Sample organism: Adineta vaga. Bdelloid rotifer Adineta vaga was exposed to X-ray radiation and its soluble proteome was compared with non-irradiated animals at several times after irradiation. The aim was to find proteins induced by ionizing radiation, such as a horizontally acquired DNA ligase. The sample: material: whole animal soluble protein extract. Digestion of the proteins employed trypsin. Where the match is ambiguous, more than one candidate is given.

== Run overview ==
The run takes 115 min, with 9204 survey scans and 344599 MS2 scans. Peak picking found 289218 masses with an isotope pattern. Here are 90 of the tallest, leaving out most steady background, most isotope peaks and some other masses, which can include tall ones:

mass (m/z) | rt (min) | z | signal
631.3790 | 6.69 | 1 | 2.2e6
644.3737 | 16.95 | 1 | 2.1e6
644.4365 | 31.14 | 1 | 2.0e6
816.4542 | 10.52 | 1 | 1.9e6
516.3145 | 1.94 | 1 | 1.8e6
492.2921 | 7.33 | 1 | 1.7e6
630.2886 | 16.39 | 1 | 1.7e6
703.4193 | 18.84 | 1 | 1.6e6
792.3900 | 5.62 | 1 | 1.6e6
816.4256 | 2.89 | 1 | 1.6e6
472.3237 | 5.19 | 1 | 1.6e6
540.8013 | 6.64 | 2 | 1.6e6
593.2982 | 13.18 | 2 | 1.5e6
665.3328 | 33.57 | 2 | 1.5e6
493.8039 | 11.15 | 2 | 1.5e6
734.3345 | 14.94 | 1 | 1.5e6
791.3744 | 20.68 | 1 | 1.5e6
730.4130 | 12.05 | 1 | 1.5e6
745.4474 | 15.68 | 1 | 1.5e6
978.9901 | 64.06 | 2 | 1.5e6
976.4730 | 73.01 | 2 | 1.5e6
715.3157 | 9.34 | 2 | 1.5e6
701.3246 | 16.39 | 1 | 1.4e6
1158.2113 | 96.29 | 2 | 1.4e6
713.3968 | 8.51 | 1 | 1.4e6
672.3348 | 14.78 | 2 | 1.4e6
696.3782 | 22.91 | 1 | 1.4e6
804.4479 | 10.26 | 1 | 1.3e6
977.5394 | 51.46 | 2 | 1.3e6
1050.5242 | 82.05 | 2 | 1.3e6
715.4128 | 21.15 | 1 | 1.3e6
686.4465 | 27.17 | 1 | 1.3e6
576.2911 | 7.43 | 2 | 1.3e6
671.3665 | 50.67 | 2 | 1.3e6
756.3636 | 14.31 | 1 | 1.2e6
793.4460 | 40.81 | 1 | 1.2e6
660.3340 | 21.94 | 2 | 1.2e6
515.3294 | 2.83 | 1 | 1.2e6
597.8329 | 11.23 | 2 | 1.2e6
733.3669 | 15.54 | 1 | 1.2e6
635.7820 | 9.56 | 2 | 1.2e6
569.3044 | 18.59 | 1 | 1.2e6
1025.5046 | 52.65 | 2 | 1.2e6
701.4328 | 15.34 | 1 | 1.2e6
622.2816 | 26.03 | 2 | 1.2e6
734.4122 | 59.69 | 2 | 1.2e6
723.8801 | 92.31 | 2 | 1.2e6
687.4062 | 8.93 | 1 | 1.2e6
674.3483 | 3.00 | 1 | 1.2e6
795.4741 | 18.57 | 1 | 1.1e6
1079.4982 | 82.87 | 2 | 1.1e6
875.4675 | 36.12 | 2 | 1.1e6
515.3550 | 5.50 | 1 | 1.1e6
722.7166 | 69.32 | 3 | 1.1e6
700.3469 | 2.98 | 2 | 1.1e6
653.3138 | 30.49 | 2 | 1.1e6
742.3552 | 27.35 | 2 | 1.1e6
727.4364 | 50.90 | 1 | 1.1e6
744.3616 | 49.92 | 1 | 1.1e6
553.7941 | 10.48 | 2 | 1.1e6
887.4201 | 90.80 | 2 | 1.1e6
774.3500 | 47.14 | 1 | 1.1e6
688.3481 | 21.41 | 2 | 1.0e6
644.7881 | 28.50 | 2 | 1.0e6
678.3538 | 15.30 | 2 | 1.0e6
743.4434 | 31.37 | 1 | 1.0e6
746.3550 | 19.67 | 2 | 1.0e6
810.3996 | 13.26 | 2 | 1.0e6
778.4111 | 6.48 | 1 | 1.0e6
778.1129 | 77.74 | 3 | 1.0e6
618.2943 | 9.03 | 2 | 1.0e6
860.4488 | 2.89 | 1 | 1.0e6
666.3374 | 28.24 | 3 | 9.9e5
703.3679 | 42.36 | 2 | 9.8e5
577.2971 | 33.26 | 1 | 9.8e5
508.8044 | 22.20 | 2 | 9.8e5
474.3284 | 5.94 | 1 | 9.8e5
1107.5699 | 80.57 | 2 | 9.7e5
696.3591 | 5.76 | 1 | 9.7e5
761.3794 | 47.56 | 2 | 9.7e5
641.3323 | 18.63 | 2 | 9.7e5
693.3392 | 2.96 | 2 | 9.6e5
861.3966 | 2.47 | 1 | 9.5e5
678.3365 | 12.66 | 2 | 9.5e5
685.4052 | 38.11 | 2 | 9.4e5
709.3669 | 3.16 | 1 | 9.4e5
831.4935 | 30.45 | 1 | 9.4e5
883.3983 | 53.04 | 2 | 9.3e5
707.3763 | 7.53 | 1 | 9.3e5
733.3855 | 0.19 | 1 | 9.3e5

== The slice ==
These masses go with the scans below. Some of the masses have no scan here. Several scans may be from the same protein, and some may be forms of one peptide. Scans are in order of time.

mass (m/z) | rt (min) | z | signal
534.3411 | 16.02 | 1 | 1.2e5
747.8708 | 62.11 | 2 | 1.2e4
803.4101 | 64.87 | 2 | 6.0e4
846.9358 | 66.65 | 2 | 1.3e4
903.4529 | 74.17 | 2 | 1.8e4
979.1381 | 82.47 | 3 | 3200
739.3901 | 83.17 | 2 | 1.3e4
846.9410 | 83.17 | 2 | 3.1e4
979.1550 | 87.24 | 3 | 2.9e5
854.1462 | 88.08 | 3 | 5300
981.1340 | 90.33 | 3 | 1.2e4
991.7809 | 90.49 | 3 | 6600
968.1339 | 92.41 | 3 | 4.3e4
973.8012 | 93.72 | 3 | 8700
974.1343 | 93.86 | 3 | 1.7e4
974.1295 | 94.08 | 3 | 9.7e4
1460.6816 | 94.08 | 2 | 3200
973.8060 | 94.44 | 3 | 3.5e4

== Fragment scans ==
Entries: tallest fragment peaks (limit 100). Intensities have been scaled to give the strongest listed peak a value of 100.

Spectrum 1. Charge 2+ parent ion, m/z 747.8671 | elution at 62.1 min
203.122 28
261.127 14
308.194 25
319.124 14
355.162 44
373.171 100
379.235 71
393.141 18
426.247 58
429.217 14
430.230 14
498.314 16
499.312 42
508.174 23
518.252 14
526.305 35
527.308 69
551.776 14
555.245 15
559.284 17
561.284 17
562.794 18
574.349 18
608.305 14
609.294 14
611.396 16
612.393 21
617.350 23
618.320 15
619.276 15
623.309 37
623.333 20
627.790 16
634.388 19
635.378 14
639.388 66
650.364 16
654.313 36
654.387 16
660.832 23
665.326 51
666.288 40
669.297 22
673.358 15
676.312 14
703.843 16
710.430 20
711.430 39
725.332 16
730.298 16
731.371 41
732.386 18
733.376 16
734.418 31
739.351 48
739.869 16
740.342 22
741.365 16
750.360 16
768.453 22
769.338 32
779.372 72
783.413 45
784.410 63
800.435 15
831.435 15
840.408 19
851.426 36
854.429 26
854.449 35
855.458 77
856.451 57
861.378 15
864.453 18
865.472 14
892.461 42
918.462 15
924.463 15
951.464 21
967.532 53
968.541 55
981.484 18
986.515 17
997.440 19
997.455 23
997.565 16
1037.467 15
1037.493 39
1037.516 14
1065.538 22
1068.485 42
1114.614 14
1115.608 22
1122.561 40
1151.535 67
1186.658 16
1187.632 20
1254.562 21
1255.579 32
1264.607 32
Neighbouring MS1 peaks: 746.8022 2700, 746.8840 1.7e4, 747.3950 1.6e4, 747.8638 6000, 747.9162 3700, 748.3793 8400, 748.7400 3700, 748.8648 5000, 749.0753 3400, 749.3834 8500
Rank 1: MVLNGELDHLPEGA
Match probability: 80%
From: ATP synthase subunit beta (JYZ213_LOCUS24259, A0A818NDU0, Adineta steineri), if the peptide is right
Annotation: 373.171: y4, 623.309: y6, 851.426: y8, 1037.493: y10, 1151.535: y11, 1264.607: y12, 1122.561: b10, 355.162: y4-H2O, 203.122: a2, 739.351: precursor-NH3²⁺

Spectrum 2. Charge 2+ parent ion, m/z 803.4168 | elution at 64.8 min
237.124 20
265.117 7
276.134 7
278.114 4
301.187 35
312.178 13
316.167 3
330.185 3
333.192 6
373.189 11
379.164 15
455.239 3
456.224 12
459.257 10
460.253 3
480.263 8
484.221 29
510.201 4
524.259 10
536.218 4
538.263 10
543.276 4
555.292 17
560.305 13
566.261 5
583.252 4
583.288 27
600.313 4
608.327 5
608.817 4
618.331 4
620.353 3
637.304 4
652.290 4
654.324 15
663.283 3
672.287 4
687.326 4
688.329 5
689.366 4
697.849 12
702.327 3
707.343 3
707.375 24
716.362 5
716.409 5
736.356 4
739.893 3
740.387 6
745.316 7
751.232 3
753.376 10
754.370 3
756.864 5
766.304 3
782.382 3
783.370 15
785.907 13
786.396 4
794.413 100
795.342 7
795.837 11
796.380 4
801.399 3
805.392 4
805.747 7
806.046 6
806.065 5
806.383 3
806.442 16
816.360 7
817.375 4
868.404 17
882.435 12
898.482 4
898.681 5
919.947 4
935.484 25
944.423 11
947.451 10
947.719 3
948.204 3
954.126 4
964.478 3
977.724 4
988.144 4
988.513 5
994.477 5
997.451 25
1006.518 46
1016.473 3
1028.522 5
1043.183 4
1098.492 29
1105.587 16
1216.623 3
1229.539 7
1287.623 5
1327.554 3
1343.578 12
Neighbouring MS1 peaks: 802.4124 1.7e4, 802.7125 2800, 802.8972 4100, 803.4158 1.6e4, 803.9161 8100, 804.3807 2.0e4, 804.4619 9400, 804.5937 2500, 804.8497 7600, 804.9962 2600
Rank 1: QPFQVAEVFTGTPGK
Match probability: 99%
From: ATP synthase subunit beta (JYZ213_LOCUS24259, A0A818NDU0, Adineta steineri)
Annotation: 301.187: y3, 459.257: y5, 560.305: y6, 707.375: y7, 806.442: y8, 935.484: y9, 1006.518: y10, 1105.587: y11, 373.189: b3, 600.313: b5, 543.276: y6-NH3, 689.366: y7-H2O, 988.513: y10-H2O, 1216.623: y12-NH3, 608.327: y12-H2O²⁺, 608.817: y12-NH3²⁺, 484.221: b4-NH3, 583.288: b5-NH3, 654.324: b6-NH3, 782.382: b7-H2O, 783.370: b7-NH3, 882.435: b8-NH3, 1028.522: b9-H2O, 1287.623: b12-H2O, 794.413: precursor-H2O²⁺, 276.134: int(FQ)

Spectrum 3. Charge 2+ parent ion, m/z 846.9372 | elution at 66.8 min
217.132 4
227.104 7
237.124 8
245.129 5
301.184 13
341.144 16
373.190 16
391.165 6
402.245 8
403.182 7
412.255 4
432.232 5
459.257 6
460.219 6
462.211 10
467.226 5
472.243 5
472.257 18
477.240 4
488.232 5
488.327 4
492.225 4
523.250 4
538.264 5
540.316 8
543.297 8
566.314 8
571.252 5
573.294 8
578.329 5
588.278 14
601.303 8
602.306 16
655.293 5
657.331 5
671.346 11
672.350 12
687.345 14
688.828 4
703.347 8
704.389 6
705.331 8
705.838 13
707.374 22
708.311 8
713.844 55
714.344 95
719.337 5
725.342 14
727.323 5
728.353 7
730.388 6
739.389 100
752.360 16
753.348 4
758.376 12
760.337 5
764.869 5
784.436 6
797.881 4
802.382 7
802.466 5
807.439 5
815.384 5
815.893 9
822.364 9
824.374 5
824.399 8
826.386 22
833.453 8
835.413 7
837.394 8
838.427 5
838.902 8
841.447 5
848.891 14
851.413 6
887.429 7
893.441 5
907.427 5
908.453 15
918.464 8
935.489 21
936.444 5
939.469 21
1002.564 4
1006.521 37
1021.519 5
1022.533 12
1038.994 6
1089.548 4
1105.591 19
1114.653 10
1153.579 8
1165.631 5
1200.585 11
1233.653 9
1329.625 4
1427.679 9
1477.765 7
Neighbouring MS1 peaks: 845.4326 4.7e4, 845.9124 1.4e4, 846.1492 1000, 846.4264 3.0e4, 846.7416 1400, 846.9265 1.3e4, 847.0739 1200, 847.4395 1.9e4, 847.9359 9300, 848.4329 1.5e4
Relative to scan 2, the neutral mass is about 87.04 Da heavier. The peaks in common include that scan's y3, y5, y7, y9, y10 and y11. Shifted by that mass: that scan's b3 to 460.219 (b4 here), b5 to 687.345 (b6 here).
Rank 1: SQPFQVAEVFTGTPGK
Match probability: 99%
From: ATP synthase subunit beta (JYZ213_LOCUS24259, A0A818NDU0, Adineta steineri)
Annotation: 301.184: y3, 459.257: y5, 707.374: y7, 935.489: y9, 1006.521: y10, 1105.591: y11, 1233.653: y12, 1477.765: y14, 739.389: y14²⁺, 460.219: b4, 588.278: b5, 687.345: b6, 758.376: b7, 887.429: b8, 918.464: y9-NH3, 730.388: y14-H2O²⁺, 571.252: b5-NH3, 838.427: precursor-NH3²⁺, 373.190: int(QPF), 472.257: int(PFQV), 543.297: int(PFQVA)

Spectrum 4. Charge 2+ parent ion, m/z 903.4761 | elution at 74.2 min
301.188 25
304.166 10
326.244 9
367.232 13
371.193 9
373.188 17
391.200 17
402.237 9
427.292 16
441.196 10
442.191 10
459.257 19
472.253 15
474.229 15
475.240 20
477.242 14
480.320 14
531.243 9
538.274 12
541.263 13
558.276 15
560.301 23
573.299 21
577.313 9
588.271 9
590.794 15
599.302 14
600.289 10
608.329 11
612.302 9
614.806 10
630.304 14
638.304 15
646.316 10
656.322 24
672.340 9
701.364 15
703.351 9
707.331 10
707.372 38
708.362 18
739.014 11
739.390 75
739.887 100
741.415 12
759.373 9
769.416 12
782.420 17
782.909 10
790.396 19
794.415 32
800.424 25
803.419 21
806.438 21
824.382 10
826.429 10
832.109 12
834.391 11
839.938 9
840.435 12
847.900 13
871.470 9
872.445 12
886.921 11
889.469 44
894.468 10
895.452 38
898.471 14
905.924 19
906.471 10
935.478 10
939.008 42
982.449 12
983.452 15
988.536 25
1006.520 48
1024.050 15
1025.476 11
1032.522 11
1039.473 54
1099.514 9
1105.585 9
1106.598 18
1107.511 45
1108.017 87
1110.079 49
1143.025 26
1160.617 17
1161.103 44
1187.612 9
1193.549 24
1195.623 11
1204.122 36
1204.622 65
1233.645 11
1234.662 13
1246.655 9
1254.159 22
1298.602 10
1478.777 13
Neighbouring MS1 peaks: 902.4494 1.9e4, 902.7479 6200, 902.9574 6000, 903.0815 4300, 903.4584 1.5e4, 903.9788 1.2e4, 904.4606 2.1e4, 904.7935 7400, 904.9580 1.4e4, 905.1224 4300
Relative to scan 3, this peptide measures about 113.08 Da heavier. Shared peaks include scan 3's y3, y5, y7, y9, y10, y11, y12 and y14²⁺. Moved by the same mass: scan 3's b4 to 573.299 (b5 here), b5 to 701.364 (b6 here), b6 to 800.424 (b7 here), b7 to 871.470 (b8 here).
Rank 1: LSQPFQVAEVFTGTPGK
Match probability: 99%
From: ATP synthase subunit beta (JYZ213_LOCUS24259, A0A818NDU0, Adineta steineri)
Annotation: 301.188: y3, 402.237: y4, 459.257: y5, 560.301: y6, 707.372: y7, 806.438: y8, 935.478: y9, 1006.520: y10, 1105.585: y11, 1233.645: y12, 739.390: y14²⁺, 803.419: y15²⁺, 573.299: b5, 701.364: b6, 800.424: b7, 871.470: b8, 1246.655: b11, 608.329: y12-H2O²⁺, 794.415: y15-H2O²⁺, 782.420: b7-H2O, 894.468: precursor-H2O²⁺, 373.188: int(QPF), 472.253: int(PFQV), 672.340: int(PFQVAE), 739.887: y14²⁺ isotope

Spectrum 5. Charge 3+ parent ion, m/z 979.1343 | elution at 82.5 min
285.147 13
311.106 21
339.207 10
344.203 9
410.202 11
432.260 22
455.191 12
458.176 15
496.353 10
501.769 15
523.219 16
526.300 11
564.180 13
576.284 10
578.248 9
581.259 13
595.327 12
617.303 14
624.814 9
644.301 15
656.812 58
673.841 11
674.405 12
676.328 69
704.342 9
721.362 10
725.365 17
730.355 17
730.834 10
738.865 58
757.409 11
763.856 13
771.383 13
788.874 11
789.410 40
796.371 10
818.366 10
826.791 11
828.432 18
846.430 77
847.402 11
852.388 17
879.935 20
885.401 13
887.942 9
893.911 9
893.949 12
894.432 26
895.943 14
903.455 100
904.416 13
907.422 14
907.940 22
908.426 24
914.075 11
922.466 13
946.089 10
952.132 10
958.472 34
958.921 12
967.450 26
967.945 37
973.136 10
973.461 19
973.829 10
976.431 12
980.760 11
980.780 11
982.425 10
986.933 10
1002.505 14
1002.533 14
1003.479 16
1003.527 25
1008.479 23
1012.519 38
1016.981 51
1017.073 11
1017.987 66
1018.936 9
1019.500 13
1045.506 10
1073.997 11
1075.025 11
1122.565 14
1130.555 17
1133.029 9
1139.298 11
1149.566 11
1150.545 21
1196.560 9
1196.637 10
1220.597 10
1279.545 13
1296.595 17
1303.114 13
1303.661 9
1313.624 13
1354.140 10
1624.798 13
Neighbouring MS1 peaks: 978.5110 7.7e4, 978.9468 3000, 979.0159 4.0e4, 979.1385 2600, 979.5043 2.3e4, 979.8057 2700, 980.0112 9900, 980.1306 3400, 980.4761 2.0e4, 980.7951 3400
Rank 1: MVLNGELDHLPEGAFYM[Oxidation]VGGIEDVSAR
Match probability: 90%
From: ATP synthase subunit beta (JYZ213_LOCUS24259, A0A818NDU0, Adineta steineri)
Annotation: 432.260: y4, 676.328: y6, 789.410: y7, 846.430: y8, 903.455: y9, 1002.533: y10, 501.769: y10²⁺, 1149.566: y11, 656.812: y12²⁺, 730.355: y13²⁺, 907.422: y17²⁺, 1296.595: y24²⁺, 344.203: b3, 644.301: b6, 1122.565: b10, 738.865: b14²⁺, 893.911: b16²⁺, 967.450: b17²⁺, 1016.981: b18²⁺, 1045.506: b19²⁺, 1073.997: b20²⁺, 1130.555: b21²⁺, 828.432: y8-H2O, 624.814: y12-CH4SO²⁺, 885.401: b16-NH3²⁺, 958.921: b17-NH3²⁺, 1008.479: b18-NH3²⁺, 973.136: precursor-H2O³⁺, 973.461: precursor-NH3³⁺, 311.106: int(YM[Oxidation]), 458.176: int(FYM[Oxidation]), 967.945: b17²⁺ isotope

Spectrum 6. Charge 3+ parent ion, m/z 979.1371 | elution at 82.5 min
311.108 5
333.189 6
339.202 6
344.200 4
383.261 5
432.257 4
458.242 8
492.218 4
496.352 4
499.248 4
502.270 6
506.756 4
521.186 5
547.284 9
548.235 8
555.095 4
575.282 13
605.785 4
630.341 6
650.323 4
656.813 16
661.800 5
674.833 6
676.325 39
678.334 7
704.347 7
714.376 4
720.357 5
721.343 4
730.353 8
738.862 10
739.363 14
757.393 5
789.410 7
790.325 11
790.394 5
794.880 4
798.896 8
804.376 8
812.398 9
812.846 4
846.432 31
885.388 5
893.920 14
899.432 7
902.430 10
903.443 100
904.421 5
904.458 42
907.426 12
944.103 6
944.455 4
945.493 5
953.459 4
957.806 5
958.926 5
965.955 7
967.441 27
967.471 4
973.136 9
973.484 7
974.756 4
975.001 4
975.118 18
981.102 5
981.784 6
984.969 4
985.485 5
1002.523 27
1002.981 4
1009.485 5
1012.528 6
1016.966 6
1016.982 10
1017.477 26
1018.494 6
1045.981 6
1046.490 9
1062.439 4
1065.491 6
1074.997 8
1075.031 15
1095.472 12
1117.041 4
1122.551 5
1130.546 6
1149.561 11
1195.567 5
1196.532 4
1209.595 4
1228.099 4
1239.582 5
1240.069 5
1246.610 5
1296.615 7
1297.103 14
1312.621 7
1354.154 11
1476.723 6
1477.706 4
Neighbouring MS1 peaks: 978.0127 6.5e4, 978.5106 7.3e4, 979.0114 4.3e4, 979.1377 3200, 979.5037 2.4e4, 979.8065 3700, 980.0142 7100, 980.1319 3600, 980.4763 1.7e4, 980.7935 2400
Same precursor as scan 5 and at about the same time. Shared peaks include scan 5's y8, y9, y10, y11, y12²⁺, y13²⁺, y17²⁺ and y24²⁺.
Rank 1: MVLNGELDHLPEGAFYM[Oxidation]VGGIEDVSAR
Match probability: 99%
From: ATP synthase subunit beta (JYZ213_LOCUS24259, A0A818NDU0, Adineta steineri)
Annotation: 333.189: y3, 432.257: y4, 547.284: y5, 676.325: y6, 789.410: y7, 846.432: y8, 903.443: y9, 1002.523: y10, 1149.561: y11, 575.282: y11²⁺, 1312.621: y12, 656.813: y12²⁺, 730.353: y13²⁺, 907.426: y17²⁺, 1239.582: y23²⁺, 1296.615: y24²⁺, 902.430: y25³⁺, 344.200: b3, 458.242: b4, 757.393: b7, 1009.485: b9, 1122.551: b10, 674.833: b12²⁺, 1476.723: b14, 738.862: b14²⁺, 812.398: b15²⁺, 893.920: b16²⁺, 967.441: b17²⁺, 1016.982: b18²⁺, 1130.546: b21²⁺, 985.485: y10-NH3, 721.343: y13-H2O²⁺, 958.926: b17-NH3²⁺, 1065.491: b20-NH3²⁺, 957.806: precursor-CH4SO³⁺, 973.136: precursor-H2O³⁺, 311.108: int(YM[Oxidation]), 739.363: b14²⁺ isotope

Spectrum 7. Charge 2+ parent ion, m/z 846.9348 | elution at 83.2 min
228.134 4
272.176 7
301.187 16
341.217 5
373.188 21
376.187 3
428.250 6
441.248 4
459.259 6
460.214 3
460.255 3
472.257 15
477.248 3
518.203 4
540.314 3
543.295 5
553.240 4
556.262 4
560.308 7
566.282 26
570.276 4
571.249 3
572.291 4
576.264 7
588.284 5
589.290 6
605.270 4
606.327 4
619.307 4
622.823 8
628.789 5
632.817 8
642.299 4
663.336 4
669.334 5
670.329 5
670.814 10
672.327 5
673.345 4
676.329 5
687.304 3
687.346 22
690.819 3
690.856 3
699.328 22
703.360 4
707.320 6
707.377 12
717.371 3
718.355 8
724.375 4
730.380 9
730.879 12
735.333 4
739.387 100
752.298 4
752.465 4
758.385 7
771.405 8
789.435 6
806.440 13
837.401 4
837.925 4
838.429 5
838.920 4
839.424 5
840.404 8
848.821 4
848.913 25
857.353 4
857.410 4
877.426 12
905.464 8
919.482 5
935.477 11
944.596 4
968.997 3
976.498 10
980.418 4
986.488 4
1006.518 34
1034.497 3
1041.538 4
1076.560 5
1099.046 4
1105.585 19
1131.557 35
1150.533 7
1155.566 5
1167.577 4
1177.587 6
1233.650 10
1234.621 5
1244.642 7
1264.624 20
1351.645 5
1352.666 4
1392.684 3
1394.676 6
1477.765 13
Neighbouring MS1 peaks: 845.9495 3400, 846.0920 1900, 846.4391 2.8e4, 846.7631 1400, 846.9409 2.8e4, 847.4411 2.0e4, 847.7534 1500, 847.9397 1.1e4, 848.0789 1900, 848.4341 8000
Same precursor as scan 3, but 16 min later. Shared peaks include scan 3's y5, y7, y9, y10, y11, y12, y14 and y14²⁺.
Rank 1: SQPFQVAEVFTGTPGK
Match probability: 99%
From: ATP synthase subunit beta (JYZ213_LOCUS24259, A0A818NDU0, Adineta steineri)
Annotation: 301.187: y3, 459.259: y5, 560.308: y6, 707.377: y7, 806.440: y8, 935.477: y9, 1006.518: y10, 1105.585: y11, 1233.650: y12, 690.856: y13²⁺, 1477.765: y14, 739.387: y14²⁺, 460.214: b4, 588.284: b5, 687.346: b6, 758.385: b7, 986.488: b9, 1234.621: b11, 1392.684: b13, 441.248: y5-H2O, 730.380: y14-H2O²⁺, 730.879: y14-NH3²⁺, 570.276: b5-H2O, 571.249: b5-NH3, 669.334: b6-H2O, 670.329: b6-NH3, 837.925: precursor-H2O²⁺, 838.429: precursor-NH3²⁺, 228.134: int(QV), 373.188: int(QPF), 376.187: int(EVF), 472.257: int(PFQV), 543.295: int(PFQVA)

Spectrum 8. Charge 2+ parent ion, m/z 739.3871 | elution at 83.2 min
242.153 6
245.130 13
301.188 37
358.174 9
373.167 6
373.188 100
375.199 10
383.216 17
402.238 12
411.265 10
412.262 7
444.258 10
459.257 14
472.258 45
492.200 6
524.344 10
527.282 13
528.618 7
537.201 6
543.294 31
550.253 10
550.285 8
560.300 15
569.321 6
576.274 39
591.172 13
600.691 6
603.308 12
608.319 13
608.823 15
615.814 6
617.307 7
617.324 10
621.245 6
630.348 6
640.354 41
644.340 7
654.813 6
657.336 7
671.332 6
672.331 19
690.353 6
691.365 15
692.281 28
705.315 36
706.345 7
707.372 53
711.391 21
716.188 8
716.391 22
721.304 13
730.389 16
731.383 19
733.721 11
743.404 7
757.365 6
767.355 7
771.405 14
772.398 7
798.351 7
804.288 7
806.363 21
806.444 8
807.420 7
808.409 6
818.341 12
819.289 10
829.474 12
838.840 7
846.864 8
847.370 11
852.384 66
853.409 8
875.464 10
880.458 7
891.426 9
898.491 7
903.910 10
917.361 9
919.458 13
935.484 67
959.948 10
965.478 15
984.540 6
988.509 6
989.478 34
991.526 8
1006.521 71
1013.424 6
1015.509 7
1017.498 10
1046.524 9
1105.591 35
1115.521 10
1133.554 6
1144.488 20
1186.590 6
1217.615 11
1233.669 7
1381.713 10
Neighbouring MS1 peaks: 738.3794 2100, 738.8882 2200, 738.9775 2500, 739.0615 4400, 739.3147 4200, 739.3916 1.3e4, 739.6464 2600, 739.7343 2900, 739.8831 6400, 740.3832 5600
Relative to scan 2, the neutral mass is about 128.06 Da lighter. The peaks in common include that scan's y3, y5, y6, y7, y8, y9, y10 and y11. Shifted by that mass: that scan's b3 to 245.130 (b2 here), b5 to 472.258 (b4 here).
Rank 1: PFQVAEVFTGTPGK
Match probability: 99%
From: ATP synthase subunit beta (JYZ213_LOCUS24259, A0A818NDU0, Adineta steineri)
Annotation: 301.188: y3, 402.238: y4, 459.257: y5, 560.300: y6, 707.372: y7, 806.444: y8, 935.484: y9, 1006.521: y10, 1105.591: y11, 617.324: y12²⁺, 245.130: b2, 373.188: b3, 472.258: b4, 543.294: b5, 672.331: b6, 771.405: b7, 690.353: y7-NH3, 988.509: y10-H2O, 608.319: y12-H2O²⁺, 608.823: y12-NH3²⁺, 644.340: a6, 730.389: precursor-H2O²⁺

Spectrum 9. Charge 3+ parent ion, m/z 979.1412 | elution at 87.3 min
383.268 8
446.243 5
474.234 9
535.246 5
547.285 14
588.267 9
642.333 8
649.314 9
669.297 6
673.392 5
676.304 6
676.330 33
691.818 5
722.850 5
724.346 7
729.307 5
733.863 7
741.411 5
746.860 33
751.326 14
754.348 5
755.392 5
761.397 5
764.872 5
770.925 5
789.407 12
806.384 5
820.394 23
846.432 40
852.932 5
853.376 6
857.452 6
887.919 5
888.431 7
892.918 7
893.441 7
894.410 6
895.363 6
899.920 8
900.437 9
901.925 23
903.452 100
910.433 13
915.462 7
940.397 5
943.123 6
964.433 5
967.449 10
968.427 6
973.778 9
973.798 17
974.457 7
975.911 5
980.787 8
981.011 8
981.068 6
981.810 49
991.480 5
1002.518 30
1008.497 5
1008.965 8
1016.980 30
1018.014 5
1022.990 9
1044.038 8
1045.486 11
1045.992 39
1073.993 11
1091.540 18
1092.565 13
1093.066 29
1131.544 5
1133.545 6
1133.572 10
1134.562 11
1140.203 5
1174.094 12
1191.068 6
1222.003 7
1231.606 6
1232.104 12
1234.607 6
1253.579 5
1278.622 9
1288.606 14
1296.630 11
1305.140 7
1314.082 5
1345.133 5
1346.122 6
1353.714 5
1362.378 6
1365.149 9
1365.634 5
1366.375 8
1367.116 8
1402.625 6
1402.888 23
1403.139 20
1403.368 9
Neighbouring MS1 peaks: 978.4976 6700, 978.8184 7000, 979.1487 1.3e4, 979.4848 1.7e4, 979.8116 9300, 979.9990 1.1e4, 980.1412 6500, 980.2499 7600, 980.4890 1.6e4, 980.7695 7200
The same precursor as scan 6, but 5 min later. A modification may sit on another residue here, which would move the fragments between the two sites. Shared peaks include scan 6's b17²⁺, b18²⁺, y5, y6, y7, y8, y9 and y10.
Rank 1: M[Oxidation]VLNGELDHLPEGAFYMVGGIEDVSAR
Match probability: 90%
From: ATP synthase subunit beta (JYZ213_LOCUS24259, A0A818NDU0, Adineta steineri)
Annotation: 547.285: y5, 676.330: y6, 789.407: y7, 846.432: y8, 903.452: y9, 1002.518: y10, 1133.572: y11, 1296.630: y12, 1231.606: y23²⁺, 1288.606: y24²⁺, 1345.133: y25²⁺, 474.234: b4, 746.860: b14²⁺, 820.394: b15²⁺, 901.925: b16²⁺, 967.449: b17²⁺, 1016.980: b18²⁺, 1045.486: b19²⁺, 1073.993: b20²⁺, 1278.622: y12-H2O, 892.918: b16-H2O²⁺, 446.243: a4, 1232.104: y23²⁺ isotope

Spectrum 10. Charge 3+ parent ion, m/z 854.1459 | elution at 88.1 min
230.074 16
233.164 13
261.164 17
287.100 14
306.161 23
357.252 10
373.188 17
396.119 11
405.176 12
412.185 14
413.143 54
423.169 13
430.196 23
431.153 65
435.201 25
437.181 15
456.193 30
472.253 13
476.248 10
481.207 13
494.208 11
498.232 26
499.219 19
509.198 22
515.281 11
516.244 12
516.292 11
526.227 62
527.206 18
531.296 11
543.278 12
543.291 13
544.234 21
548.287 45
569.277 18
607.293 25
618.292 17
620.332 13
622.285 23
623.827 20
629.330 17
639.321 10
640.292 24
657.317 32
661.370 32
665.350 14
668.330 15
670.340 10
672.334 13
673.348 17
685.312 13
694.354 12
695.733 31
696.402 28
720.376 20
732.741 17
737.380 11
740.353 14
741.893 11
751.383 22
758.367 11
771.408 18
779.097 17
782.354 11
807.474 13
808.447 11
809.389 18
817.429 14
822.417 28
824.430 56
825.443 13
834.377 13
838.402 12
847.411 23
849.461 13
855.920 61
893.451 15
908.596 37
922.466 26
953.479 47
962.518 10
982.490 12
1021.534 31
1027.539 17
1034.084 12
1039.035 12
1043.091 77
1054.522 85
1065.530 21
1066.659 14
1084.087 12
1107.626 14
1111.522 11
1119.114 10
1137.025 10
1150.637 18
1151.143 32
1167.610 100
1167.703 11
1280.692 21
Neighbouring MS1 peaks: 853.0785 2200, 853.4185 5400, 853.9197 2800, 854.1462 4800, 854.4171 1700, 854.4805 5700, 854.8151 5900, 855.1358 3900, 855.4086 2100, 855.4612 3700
Rank 1: FLSQPFQVAEVFTGTPGK[Carbamidomethyl]LVPLK
Match probability: 35%
From: ATP synthase subunit beta (JYZ213_LOCUS24259, A0A818NDU0, Adineta steineri), if the peptide is right
Annotation: 357.252: y3, 908.596: y8, 1066.659: y10, 1167.703: y11, 807.474: y15²⁺, 1043.091: y19²⁺, 1150.637: y21²⁺, 261.164: b2, 476.248: b4, 720.376: b6, 1034.084: y19-H2O²⁺, 233.164: a2, 1151.143: y21²⁺ isotope

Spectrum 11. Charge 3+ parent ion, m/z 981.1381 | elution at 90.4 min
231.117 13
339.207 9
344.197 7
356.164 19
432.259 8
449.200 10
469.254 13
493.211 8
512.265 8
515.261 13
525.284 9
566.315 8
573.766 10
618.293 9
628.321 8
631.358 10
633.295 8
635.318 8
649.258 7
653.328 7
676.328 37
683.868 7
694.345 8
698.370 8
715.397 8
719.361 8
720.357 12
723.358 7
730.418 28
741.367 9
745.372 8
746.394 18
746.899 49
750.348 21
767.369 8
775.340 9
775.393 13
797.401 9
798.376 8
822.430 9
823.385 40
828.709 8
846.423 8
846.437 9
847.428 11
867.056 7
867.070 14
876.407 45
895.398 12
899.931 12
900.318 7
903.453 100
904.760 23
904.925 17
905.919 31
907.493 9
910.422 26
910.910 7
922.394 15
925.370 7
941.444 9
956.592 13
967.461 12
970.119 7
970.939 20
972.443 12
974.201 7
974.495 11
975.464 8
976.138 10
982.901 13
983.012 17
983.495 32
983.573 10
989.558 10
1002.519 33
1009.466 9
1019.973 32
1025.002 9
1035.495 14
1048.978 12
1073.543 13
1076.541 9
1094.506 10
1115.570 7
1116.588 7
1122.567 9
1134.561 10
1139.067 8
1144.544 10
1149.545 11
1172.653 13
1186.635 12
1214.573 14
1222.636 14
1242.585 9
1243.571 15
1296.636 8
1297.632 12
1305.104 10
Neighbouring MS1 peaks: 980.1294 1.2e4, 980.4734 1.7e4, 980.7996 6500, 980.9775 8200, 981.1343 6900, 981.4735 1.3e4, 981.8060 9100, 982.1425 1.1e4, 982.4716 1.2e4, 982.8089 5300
Compared with scan 9, this peptide measures about 5.99 Da heavier. Recurring here: that scan's y6, y8, y9, y10 and y12. Shifted by that mass, divided by the ion's charge: scan 9's b15²⁺ to 823.385, b16²⁺ to 904.925, b18²⁺ to 1019.973.
Rank 1: MVLNGELDHLPEGAFYMVGGIEDVSAR + a sodium ion in place of a proton (+21.982 Da) (site open)
Match probability: 90%
From: ATP synthase subunit beta (JYZ213_LOCUS24259, A0A818NDU0, Adineta steineri)
Annotation: 432.259: y4, 676.328: y6, 846.437: y8, 903.453: y9, 1002.519: y10, 1296.636: y12, 910.422: y17²⁺, 1035.495: y19²⁺, 1149.545: y21²⁺, 1242.585: y23²⁺, 231.117: b2, 344.197: b3, 515.261: b5, 1009.466: b9, 1122.567: b10, 823.385: b15²⁺, 904.925: b16²⁺, 1019.973: b18²⁺, 1305.104: b24²⁺, 1115.570: y11-H2O, 975.464: precursor-NH3³⁺, 1297.632: y12 isotope

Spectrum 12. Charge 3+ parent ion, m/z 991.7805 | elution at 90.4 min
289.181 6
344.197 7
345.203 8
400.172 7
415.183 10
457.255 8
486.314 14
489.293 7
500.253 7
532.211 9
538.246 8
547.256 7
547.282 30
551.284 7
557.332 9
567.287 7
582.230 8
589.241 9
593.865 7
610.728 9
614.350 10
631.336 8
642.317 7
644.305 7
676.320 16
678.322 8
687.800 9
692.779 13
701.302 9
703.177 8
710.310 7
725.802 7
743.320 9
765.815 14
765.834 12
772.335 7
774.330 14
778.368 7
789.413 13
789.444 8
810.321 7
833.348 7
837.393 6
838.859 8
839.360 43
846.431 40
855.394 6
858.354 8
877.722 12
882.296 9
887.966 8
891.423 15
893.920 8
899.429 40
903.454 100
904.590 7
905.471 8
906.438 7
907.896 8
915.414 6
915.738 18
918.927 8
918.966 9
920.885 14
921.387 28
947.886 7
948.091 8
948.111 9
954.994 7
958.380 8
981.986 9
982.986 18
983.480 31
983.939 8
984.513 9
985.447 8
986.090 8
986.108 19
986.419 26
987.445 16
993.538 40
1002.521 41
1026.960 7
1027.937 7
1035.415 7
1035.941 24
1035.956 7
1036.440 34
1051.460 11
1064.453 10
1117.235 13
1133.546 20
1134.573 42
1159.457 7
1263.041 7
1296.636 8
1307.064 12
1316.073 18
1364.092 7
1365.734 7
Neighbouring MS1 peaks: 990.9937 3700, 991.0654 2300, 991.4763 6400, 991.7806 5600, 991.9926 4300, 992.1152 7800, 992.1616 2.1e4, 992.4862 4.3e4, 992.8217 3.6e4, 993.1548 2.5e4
Rank 1: MVLNGELDH[Oxidation]LPEGAFYMVGGIEDVSAR, carrying a calcium ion in place of two protons (+37.947 Da) at an undetermined site
Match probability: 25%
Lower-ranked matches: M[Oxidation]VLNGELDHLPEGAFYMVGGIEDVSAR + a calcium ion in place of two protons (+37.947 Da) (site open) (confidence 15%)
From: ATP synthase subunit beta (JYZ213_LOCUS24259, A0A818NDU0, Adineta steineri), if the peptide is right
Annotation (first sequence): 547.282: y5, 676.320: y6, 789.413: y7, 846.431: y8, 903.454: y9, 1002.521: y10, 1133.546: y11, 567.287: y11²⁺, 1296.636: y12, 899.429: y17²⁺, 948.111: y26³⁺, 344.197: b3, 532.211: b9²⁺, 765.834: b14²⁺, 839.360: b15²⁺, 920.885: b16²⁺, 986.419: b17²⁺, 1035.956: b18²⁺, 1064.453: b19²⁺, 984.513: y10-H2O, 1307.064: y24-NH3²⁺, 1159.457: b10-NH3, 1026.960: b18-H2O²⁺, 1263.041: b23-NH3²⁺, 986.108: precursor-NH3³⁺, 415.183: int(GIED), 921.387: b16²⁺ isotope

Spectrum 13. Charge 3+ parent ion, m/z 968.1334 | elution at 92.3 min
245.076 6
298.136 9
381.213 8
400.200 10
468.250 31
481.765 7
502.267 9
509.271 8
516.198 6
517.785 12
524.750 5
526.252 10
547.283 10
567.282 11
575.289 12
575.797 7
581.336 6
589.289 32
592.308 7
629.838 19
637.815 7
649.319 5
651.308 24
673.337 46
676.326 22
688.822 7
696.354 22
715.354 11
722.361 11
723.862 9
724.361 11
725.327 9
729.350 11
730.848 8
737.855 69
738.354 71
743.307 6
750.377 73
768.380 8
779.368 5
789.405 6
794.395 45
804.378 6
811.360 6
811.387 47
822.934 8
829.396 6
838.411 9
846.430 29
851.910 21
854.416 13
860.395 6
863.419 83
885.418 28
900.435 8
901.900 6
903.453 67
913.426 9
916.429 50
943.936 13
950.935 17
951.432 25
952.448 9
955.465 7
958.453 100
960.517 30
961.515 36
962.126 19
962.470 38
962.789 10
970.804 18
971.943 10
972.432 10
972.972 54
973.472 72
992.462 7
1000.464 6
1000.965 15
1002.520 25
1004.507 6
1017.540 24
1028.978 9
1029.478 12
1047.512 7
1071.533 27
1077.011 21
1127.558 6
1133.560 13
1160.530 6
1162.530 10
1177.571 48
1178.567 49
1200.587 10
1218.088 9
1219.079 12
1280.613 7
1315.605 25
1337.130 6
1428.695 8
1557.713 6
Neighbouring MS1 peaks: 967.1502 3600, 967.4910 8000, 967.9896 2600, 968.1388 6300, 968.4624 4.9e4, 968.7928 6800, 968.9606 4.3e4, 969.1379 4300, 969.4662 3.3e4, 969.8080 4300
Rank 1: MVLN[Ammonia-loss]GELDHLPEGAFYMVGGIEDVSAR
Match probability: 35%
From: ATP synthase subunit beta (JYZ213_LOCUS24259, A0A818NDU0, Adineta steineri), if the peptide is right
Annotation: 547.283: y5, 676.326: y6, 789.405: y7, 846.430: y8, 903.453: y9, 1002.520: y10, 1133.560: y11, 567.282: y11²⁺, 885.418: b16²⁺, 950.935: b17²⁺, 1000.464: b18²⁺, 1028.978: b19²⁺, 829.396: y8-NH3, 962.126: precursor-H2O³⁺, 951.432: b17²⁺ isotope, 1029.478: b19²⁺ isotope

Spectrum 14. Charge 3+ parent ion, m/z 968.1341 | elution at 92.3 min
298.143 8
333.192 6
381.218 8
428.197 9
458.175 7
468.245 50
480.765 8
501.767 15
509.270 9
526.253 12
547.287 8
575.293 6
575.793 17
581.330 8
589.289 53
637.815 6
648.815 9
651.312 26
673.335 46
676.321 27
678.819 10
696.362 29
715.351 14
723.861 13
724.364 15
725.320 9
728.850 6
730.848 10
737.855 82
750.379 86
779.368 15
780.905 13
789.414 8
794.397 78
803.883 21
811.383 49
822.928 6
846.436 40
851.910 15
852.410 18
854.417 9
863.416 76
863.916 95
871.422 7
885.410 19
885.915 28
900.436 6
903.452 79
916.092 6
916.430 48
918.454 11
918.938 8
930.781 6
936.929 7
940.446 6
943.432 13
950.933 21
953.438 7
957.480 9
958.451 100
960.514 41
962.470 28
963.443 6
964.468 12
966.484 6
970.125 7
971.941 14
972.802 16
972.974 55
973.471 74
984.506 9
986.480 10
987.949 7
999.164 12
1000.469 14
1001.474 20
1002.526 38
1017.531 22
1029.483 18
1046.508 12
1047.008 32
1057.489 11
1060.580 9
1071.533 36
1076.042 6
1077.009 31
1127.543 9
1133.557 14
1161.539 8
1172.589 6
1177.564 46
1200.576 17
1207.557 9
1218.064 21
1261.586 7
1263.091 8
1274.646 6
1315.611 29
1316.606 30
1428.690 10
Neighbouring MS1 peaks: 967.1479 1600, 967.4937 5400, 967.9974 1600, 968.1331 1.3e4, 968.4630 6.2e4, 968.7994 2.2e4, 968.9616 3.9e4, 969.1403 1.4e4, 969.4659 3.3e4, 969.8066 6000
Rank 1: MVLN[Ammonia-loss]GELDHLPEGAFYMVGGIEDVSAR
Match probability: 30%
From: ATP synthase subunit beta (JYZ213_LOCUS24259, A0A818NDU0, Adineta steineri), if the peptide is right
Annotation: 333.192: y3, 547.287: y5, 676.321: y6, 789.414: y7, 846.436: y8, 903.452: y9, 1002.526: y10, 501.767: y10²⁺, 1133.557: y11, 648.815: y12²⁺, 803.883: b15²⁺, 885.410: b16²⁺, 950.933: b17²⁺, 1000.469: b18²⁺, 1057.489: b20²⁺, 984.506: y10-H2O, 962.470: precursor-NH3³⁺, 885.915: b16²⁺ isotope

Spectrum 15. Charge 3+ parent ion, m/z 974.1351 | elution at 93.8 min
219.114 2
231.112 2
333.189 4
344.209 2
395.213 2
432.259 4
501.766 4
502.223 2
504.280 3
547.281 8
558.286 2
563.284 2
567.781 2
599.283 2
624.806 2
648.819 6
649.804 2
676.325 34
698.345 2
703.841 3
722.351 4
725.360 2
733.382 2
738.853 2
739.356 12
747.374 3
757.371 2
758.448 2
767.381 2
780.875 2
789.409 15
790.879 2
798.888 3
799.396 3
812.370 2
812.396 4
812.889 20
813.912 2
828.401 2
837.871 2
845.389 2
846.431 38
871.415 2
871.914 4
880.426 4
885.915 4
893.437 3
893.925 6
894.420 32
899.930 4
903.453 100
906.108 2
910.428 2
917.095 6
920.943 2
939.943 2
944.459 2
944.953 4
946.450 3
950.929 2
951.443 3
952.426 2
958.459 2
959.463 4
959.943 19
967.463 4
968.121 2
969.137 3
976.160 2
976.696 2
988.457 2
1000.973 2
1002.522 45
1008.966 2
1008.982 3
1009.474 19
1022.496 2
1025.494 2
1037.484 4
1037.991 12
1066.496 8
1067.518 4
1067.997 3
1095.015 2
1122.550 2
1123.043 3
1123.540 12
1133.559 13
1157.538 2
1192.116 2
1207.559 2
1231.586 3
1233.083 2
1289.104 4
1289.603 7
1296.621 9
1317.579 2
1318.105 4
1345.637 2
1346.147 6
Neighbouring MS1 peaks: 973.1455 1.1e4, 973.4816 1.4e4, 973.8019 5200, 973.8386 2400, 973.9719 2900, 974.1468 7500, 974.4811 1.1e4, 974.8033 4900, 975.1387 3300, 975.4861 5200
Relative to scan 5, the neutral mass is about 15.00 Da lighter. The peaks in common include scan 5's y4, y6, y7, y8, y9, y10 and y10²⁺. Shifted by that mass, divided by the ion's charge: that scan's b17²⁺ to 959.943, b18²⁺ to 1009.474, b19²⁺ to 1037.991, b20²⁺ to 1066.496, b21²⁺ to 1123.043.
Rank 1: MVLN[Deamidated]GELDHLPEGAFYMVGGIEDVSAR
Match probability: 85%
From: ATP synthase subunit beta (JYZ213_LOCUS24259, A0A818NDU0, Adineta steineri)
Annotation: 333.189: y3, 432.259: y4, 547.281: y5, 676.325: y6, 789.409: y7, 395.213: y7²⁺, 846.431: y8, 903.453: y9, 1002.522: y10, 501.766: y10²⁺, 1133.559: y11, 1296.621: y12, 648.819: y12²⁺, 722.351: y13²⁺, 1231.586: y23²⁺, 1289.104: y24²⁺, 1345.637: y25²⁺, 231.112: b2, 1123.540: b10, 703.841: b13²⁺, 739.356: b14²⁺, 812.889: b15²⁺, 894.420: b16²⁺, 959.943: b17²⁺, 1009.474: b18²⁺, 1037.991: b19²⁺, 1066.496: b20²⁺, 1123.043: b21²⁺, 558.286: y11-H2O²⁺, 885.915: b16-NH3²⁺, 950.929: b17-H2O²⁺, 951.443: b17-NH3²⁺, 1000.973: b18-NH3²⁺, 968.121: precursor-H2O³⁺, 219.114: int(AF), 1289.603: y24²⁺ isotope

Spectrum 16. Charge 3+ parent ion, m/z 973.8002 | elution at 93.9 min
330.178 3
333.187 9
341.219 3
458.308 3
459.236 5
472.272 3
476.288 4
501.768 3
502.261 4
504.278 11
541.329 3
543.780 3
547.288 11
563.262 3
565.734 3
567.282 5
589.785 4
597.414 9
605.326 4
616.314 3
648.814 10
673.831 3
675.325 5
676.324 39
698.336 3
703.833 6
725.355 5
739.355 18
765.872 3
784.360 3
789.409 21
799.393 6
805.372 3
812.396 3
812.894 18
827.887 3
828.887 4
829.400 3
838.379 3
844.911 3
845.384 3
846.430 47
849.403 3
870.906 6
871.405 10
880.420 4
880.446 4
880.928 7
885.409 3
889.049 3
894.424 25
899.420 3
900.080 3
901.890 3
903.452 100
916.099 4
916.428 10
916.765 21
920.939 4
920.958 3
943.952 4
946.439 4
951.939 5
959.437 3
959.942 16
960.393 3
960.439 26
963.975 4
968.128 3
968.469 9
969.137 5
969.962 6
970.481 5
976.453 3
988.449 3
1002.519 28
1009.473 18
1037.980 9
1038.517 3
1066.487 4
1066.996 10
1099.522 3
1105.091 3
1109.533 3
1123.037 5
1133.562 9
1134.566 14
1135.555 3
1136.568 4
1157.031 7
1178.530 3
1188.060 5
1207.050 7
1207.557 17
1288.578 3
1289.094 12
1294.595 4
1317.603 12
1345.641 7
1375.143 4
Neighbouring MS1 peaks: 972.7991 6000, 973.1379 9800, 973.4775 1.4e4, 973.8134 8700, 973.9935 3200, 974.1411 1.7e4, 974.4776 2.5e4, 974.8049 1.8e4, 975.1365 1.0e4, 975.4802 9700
Against scan 15, this peptide measures about 1.00 Da lighter. Shared peaks include scan 15's y6, y7, y8, y9, y10, y10²⁺, y11 and y12²⁺. Moved by the same mass, divided by the ion's charge: that scan's b15²⁺ to 812.396, b17²⁺ to 959.437.
Rank 1: MVLNGELDHLPEGAFYMVGGIEDVSAR
Match probability: 90%
From: ATP synthase subunit beta (JYZ213_LOCUS24259, A0A818NDU0, Adineta steineri)
Annotation: 333.187: y3, 547.288: y5, 676.324: y6, 789.409: y7, 846.430: y8, 903.452: y9, 1002.519: y10, 501.768: y10²⁺, 1133.562: y11, 567.282: y11²⁺, 648.814: y12²⁺, 899.420: y17²⁺, 1009.473: b9, 812.396: b15²⁺, 959.437: b17²⁺, 829.400: y8-NH3, 885.409: b16-NH3²⁺, 968.128: precursor-NH3³⁺, 968.469: precursor-NH3³⁺ isotope
Probably mixed in: GILGYTDEEVVSTDFIGDTHSSIFDAK/3 at m/z 972.80, with 341.219: b4, 504.278: b5, 605.326: b6, 849.403: b8

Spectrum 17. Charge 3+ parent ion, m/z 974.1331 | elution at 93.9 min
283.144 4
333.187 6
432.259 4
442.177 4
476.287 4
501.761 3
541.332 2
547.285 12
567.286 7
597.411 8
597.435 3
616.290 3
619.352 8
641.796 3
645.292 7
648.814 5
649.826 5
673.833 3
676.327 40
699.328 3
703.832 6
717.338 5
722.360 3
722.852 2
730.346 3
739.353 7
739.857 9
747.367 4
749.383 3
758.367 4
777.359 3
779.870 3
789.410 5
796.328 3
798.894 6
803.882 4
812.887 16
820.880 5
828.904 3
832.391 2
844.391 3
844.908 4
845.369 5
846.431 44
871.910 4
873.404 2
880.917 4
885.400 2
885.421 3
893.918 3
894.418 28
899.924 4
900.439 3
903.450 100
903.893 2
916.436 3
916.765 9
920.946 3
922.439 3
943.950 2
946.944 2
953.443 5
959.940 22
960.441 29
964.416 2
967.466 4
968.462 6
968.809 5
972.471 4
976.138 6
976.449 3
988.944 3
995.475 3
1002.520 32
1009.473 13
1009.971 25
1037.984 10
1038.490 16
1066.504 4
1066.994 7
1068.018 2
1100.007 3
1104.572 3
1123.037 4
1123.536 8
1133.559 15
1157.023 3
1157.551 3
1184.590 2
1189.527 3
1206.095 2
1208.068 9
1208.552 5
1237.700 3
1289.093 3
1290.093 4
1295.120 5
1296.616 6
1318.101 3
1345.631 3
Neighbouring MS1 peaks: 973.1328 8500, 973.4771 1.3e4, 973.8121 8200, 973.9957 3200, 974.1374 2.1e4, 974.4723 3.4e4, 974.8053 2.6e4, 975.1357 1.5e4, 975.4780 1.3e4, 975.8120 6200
The same precursor as scan 15 and at about the same time. Shared peaks include scan 15's y10, y10²⁺, y11, y12, y12²⁺, y13²⁺, y24²⁺ and y25²⁺.
Rank 1: MVLN[Deamidated]GELDHLPEGAFYMVGGIEDVSAR
Match probability: 95%
From: ATP synthase subunit beta (JYZ213_LOCUS24259, A0A818NDU0, Adineta steineri)
Annotation: 333.187: y3, 432.259: y4, 547.285: y5, 676.327: y6, 789.410: y7, 846.431: y8, 903.450: y9, 1002.520: y10, 501.761: y10²⁺, 1133.559: y11, 567.286: y11²⁺, 1296.616: y12, 648.814: y12²⁺, 722.360: y13²⁺, 1289.093: y24²⁺, 1345.631: y25²⁺, 645.292: b6, 758.367: b7, 873.404: b8, 1123.536: b10, 703.832: b13²⁺, 739.353: b14²⁺, 812.887: b15²⁺, 894.418: b16²⁺, 959.940: b17²⁺, 1009.473: b18²⁺, 1037.984: b19²⁺, 1066.504: b20²⁺, 1123.037: b21²⁺, 730.346: b14-H2O²⁺, 803.882: b15-H2O²⁺, 885.421: b16-H2O²⁺, 968.462: precursor-NH3³⁺, 442.177: int(FYM), 739.857: b14²⁺ isotope, 960.441: b17²⁺ isotope, 1009.971: b18²⁺ isotope, 1038.490: b19²⁺ isotope

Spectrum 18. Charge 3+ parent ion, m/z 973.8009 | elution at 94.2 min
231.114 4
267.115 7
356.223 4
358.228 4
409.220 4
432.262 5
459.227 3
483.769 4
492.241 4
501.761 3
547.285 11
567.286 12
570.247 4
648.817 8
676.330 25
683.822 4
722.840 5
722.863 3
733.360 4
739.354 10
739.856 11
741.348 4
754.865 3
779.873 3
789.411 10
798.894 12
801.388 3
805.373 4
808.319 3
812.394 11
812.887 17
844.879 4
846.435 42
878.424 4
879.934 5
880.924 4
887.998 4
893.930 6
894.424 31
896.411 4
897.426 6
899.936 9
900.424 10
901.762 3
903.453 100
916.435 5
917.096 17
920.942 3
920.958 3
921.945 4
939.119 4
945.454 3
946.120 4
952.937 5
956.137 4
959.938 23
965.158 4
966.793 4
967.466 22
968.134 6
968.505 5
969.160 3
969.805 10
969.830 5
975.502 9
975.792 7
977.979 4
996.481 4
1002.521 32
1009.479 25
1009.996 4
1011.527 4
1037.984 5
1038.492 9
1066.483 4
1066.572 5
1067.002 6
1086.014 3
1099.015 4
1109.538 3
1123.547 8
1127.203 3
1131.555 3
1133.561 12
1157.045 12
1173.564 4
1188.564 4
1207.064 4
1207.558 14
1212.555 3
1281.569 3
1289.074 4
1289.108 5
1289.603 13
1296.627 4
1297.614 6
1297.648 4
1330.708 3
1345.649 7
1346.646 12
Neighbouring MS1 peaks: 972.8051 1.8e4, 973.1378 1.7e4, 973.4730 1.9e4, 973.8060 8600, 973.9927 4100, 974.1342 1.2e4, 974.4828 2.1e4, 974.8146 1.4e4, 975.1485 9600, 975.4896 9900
The same precursor as scan 16 and at about the same time. Recurring here: that scan's y7, y8, y9, y10, y10²⁺, y11, y11²⁺ and y12²⁺.
Rank 1: MVLNGELDHLPEGAFYMVGGIEDVSAR
Match probability: 90%
From: ATP synthase subunit beta (JYZ213_LOCUS24259, A0A818NDU0, Adineta steineri)
Annotation: 432.262: y4, 547.285: y5, 676.330: y6, 789.411: y7, 846.435: y8, 903.453: y9, 1002.521: y10, 501.761: y10²⁺, 1133.561: y11, 567.286: y11²⁺, 1296.627: y12, 648.817: y12²⁺, 231.114: b2, 1009.479: b9, 812.394: b15²⁺, 893.930: b16²⁺, 968.134: precursor-NH3³⁺

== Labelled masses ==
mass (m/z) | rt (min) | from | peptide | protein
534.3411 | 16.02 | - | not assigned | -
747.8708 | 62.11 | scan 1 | MVLNGELDHLPEGA (uncertain) | ATP synthase subunit beta (A0A818NDU0), if the peptide is right
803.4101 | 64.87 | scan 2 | QPFQVAEVFTGTPGK | ATP synthase subunit beta (A0A818NDU0)
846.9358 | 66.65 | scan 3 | SQPFQVAEVFTGTPGK | ATP synthase subunit beta (A0A818NDU0)
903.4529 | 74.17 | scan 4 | LSQPFQVAEVFTGTPGK | ATP synthase subunit beta (A0A818NDU0)
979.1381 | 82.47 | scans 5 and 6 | MVLNGELDHLPEGAFYM[Oxidation]VGGIEDVSAR | ATP synthase subunit beta (A0A818NDU0)
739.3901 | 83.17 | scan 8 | PFQVAEVFTGTPGK | ATP synthase subunit beta (A0A818NDU0)
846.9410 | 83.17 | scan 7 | SQPFQVAEVFTGTPGK | ATP synthase subunit beta (A0A818NDU0)
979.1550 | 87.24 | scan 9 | M[Oxidation]VLNGELDHLPEGAFYMVGGIEDVSAR | ATP synthase subunit beta (A0A818NDU0)
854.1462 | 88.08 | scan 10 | FLSQPFQVAEVFTGTPGK[Carbamidomethyl]LVPLK (only a guess) | ATP synthase subunit beta (A0A818NDU0), if the peptide is right
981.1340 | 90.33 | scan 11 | MVLNGELDHLPEGAFYMVGGIEDVSAR with a sodium ion in place of a proton (+21.982 Da); the site is not settled | ATP synthase subunit beta (A0A818NDU0)
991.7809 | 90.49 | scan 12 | MVLNGELDH[Oxidation]LPEGAFYMVGGIEDVSAR + a calcium ion in place of two protons (+37.947 Da) (site open) (only a guess) | ATP synthase subunit beta (A0A818NDU0), if the peptide is right
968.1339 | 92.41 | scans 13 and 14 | MVLN[Ammonia-loss]GELDHLPEGAFYMVGGIEDVSAR (only a guess) | ATP synthase subunit beta (A0A818NDU0), if the peptide is right
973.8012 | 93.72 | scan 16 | MVLNGELDHLPEGAFYMVGGIEDVSAR | ATP synthase subunit beta (A0A818NDU0)
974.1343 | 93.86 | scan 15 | MVLN[Deamidated]GELDHLPEGAFYMVGGIEDVSAR | ATP synthase subunit beta (A0A818NDU0)
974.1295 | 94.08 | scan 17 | MVLN[Deamidated]GELDHLPEGAFYMVGGIEDVSAR | ATP synthase subunit beta (A0A818NDU0)
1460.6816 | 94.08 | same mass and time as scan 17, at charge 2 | MVLN[Deamidated]GELDHLPEGAFYMVGGIEDVSAR | ATP synthase subunit beta (A0A818NDU0)
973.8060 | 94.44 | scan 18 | MVLNGELDHLPEGAFYMVGGIEDVSAR | ATP synthase subunit beta (A0A818NDU0)

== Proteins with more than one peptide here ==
- Scans 2, 3, 4, 5, 6, 7, 8, 9, 11, 15, 16, 17 and 18: 5 peptides of ATP synthase subunit beta (JYZ213_LOCUS24259, A0A818NDU0, Adineta steineri). These scans cover residues 503-519 and 532-558 of its 566 residues. Scans 1, 10, 12, 13 and 14 may belong here too.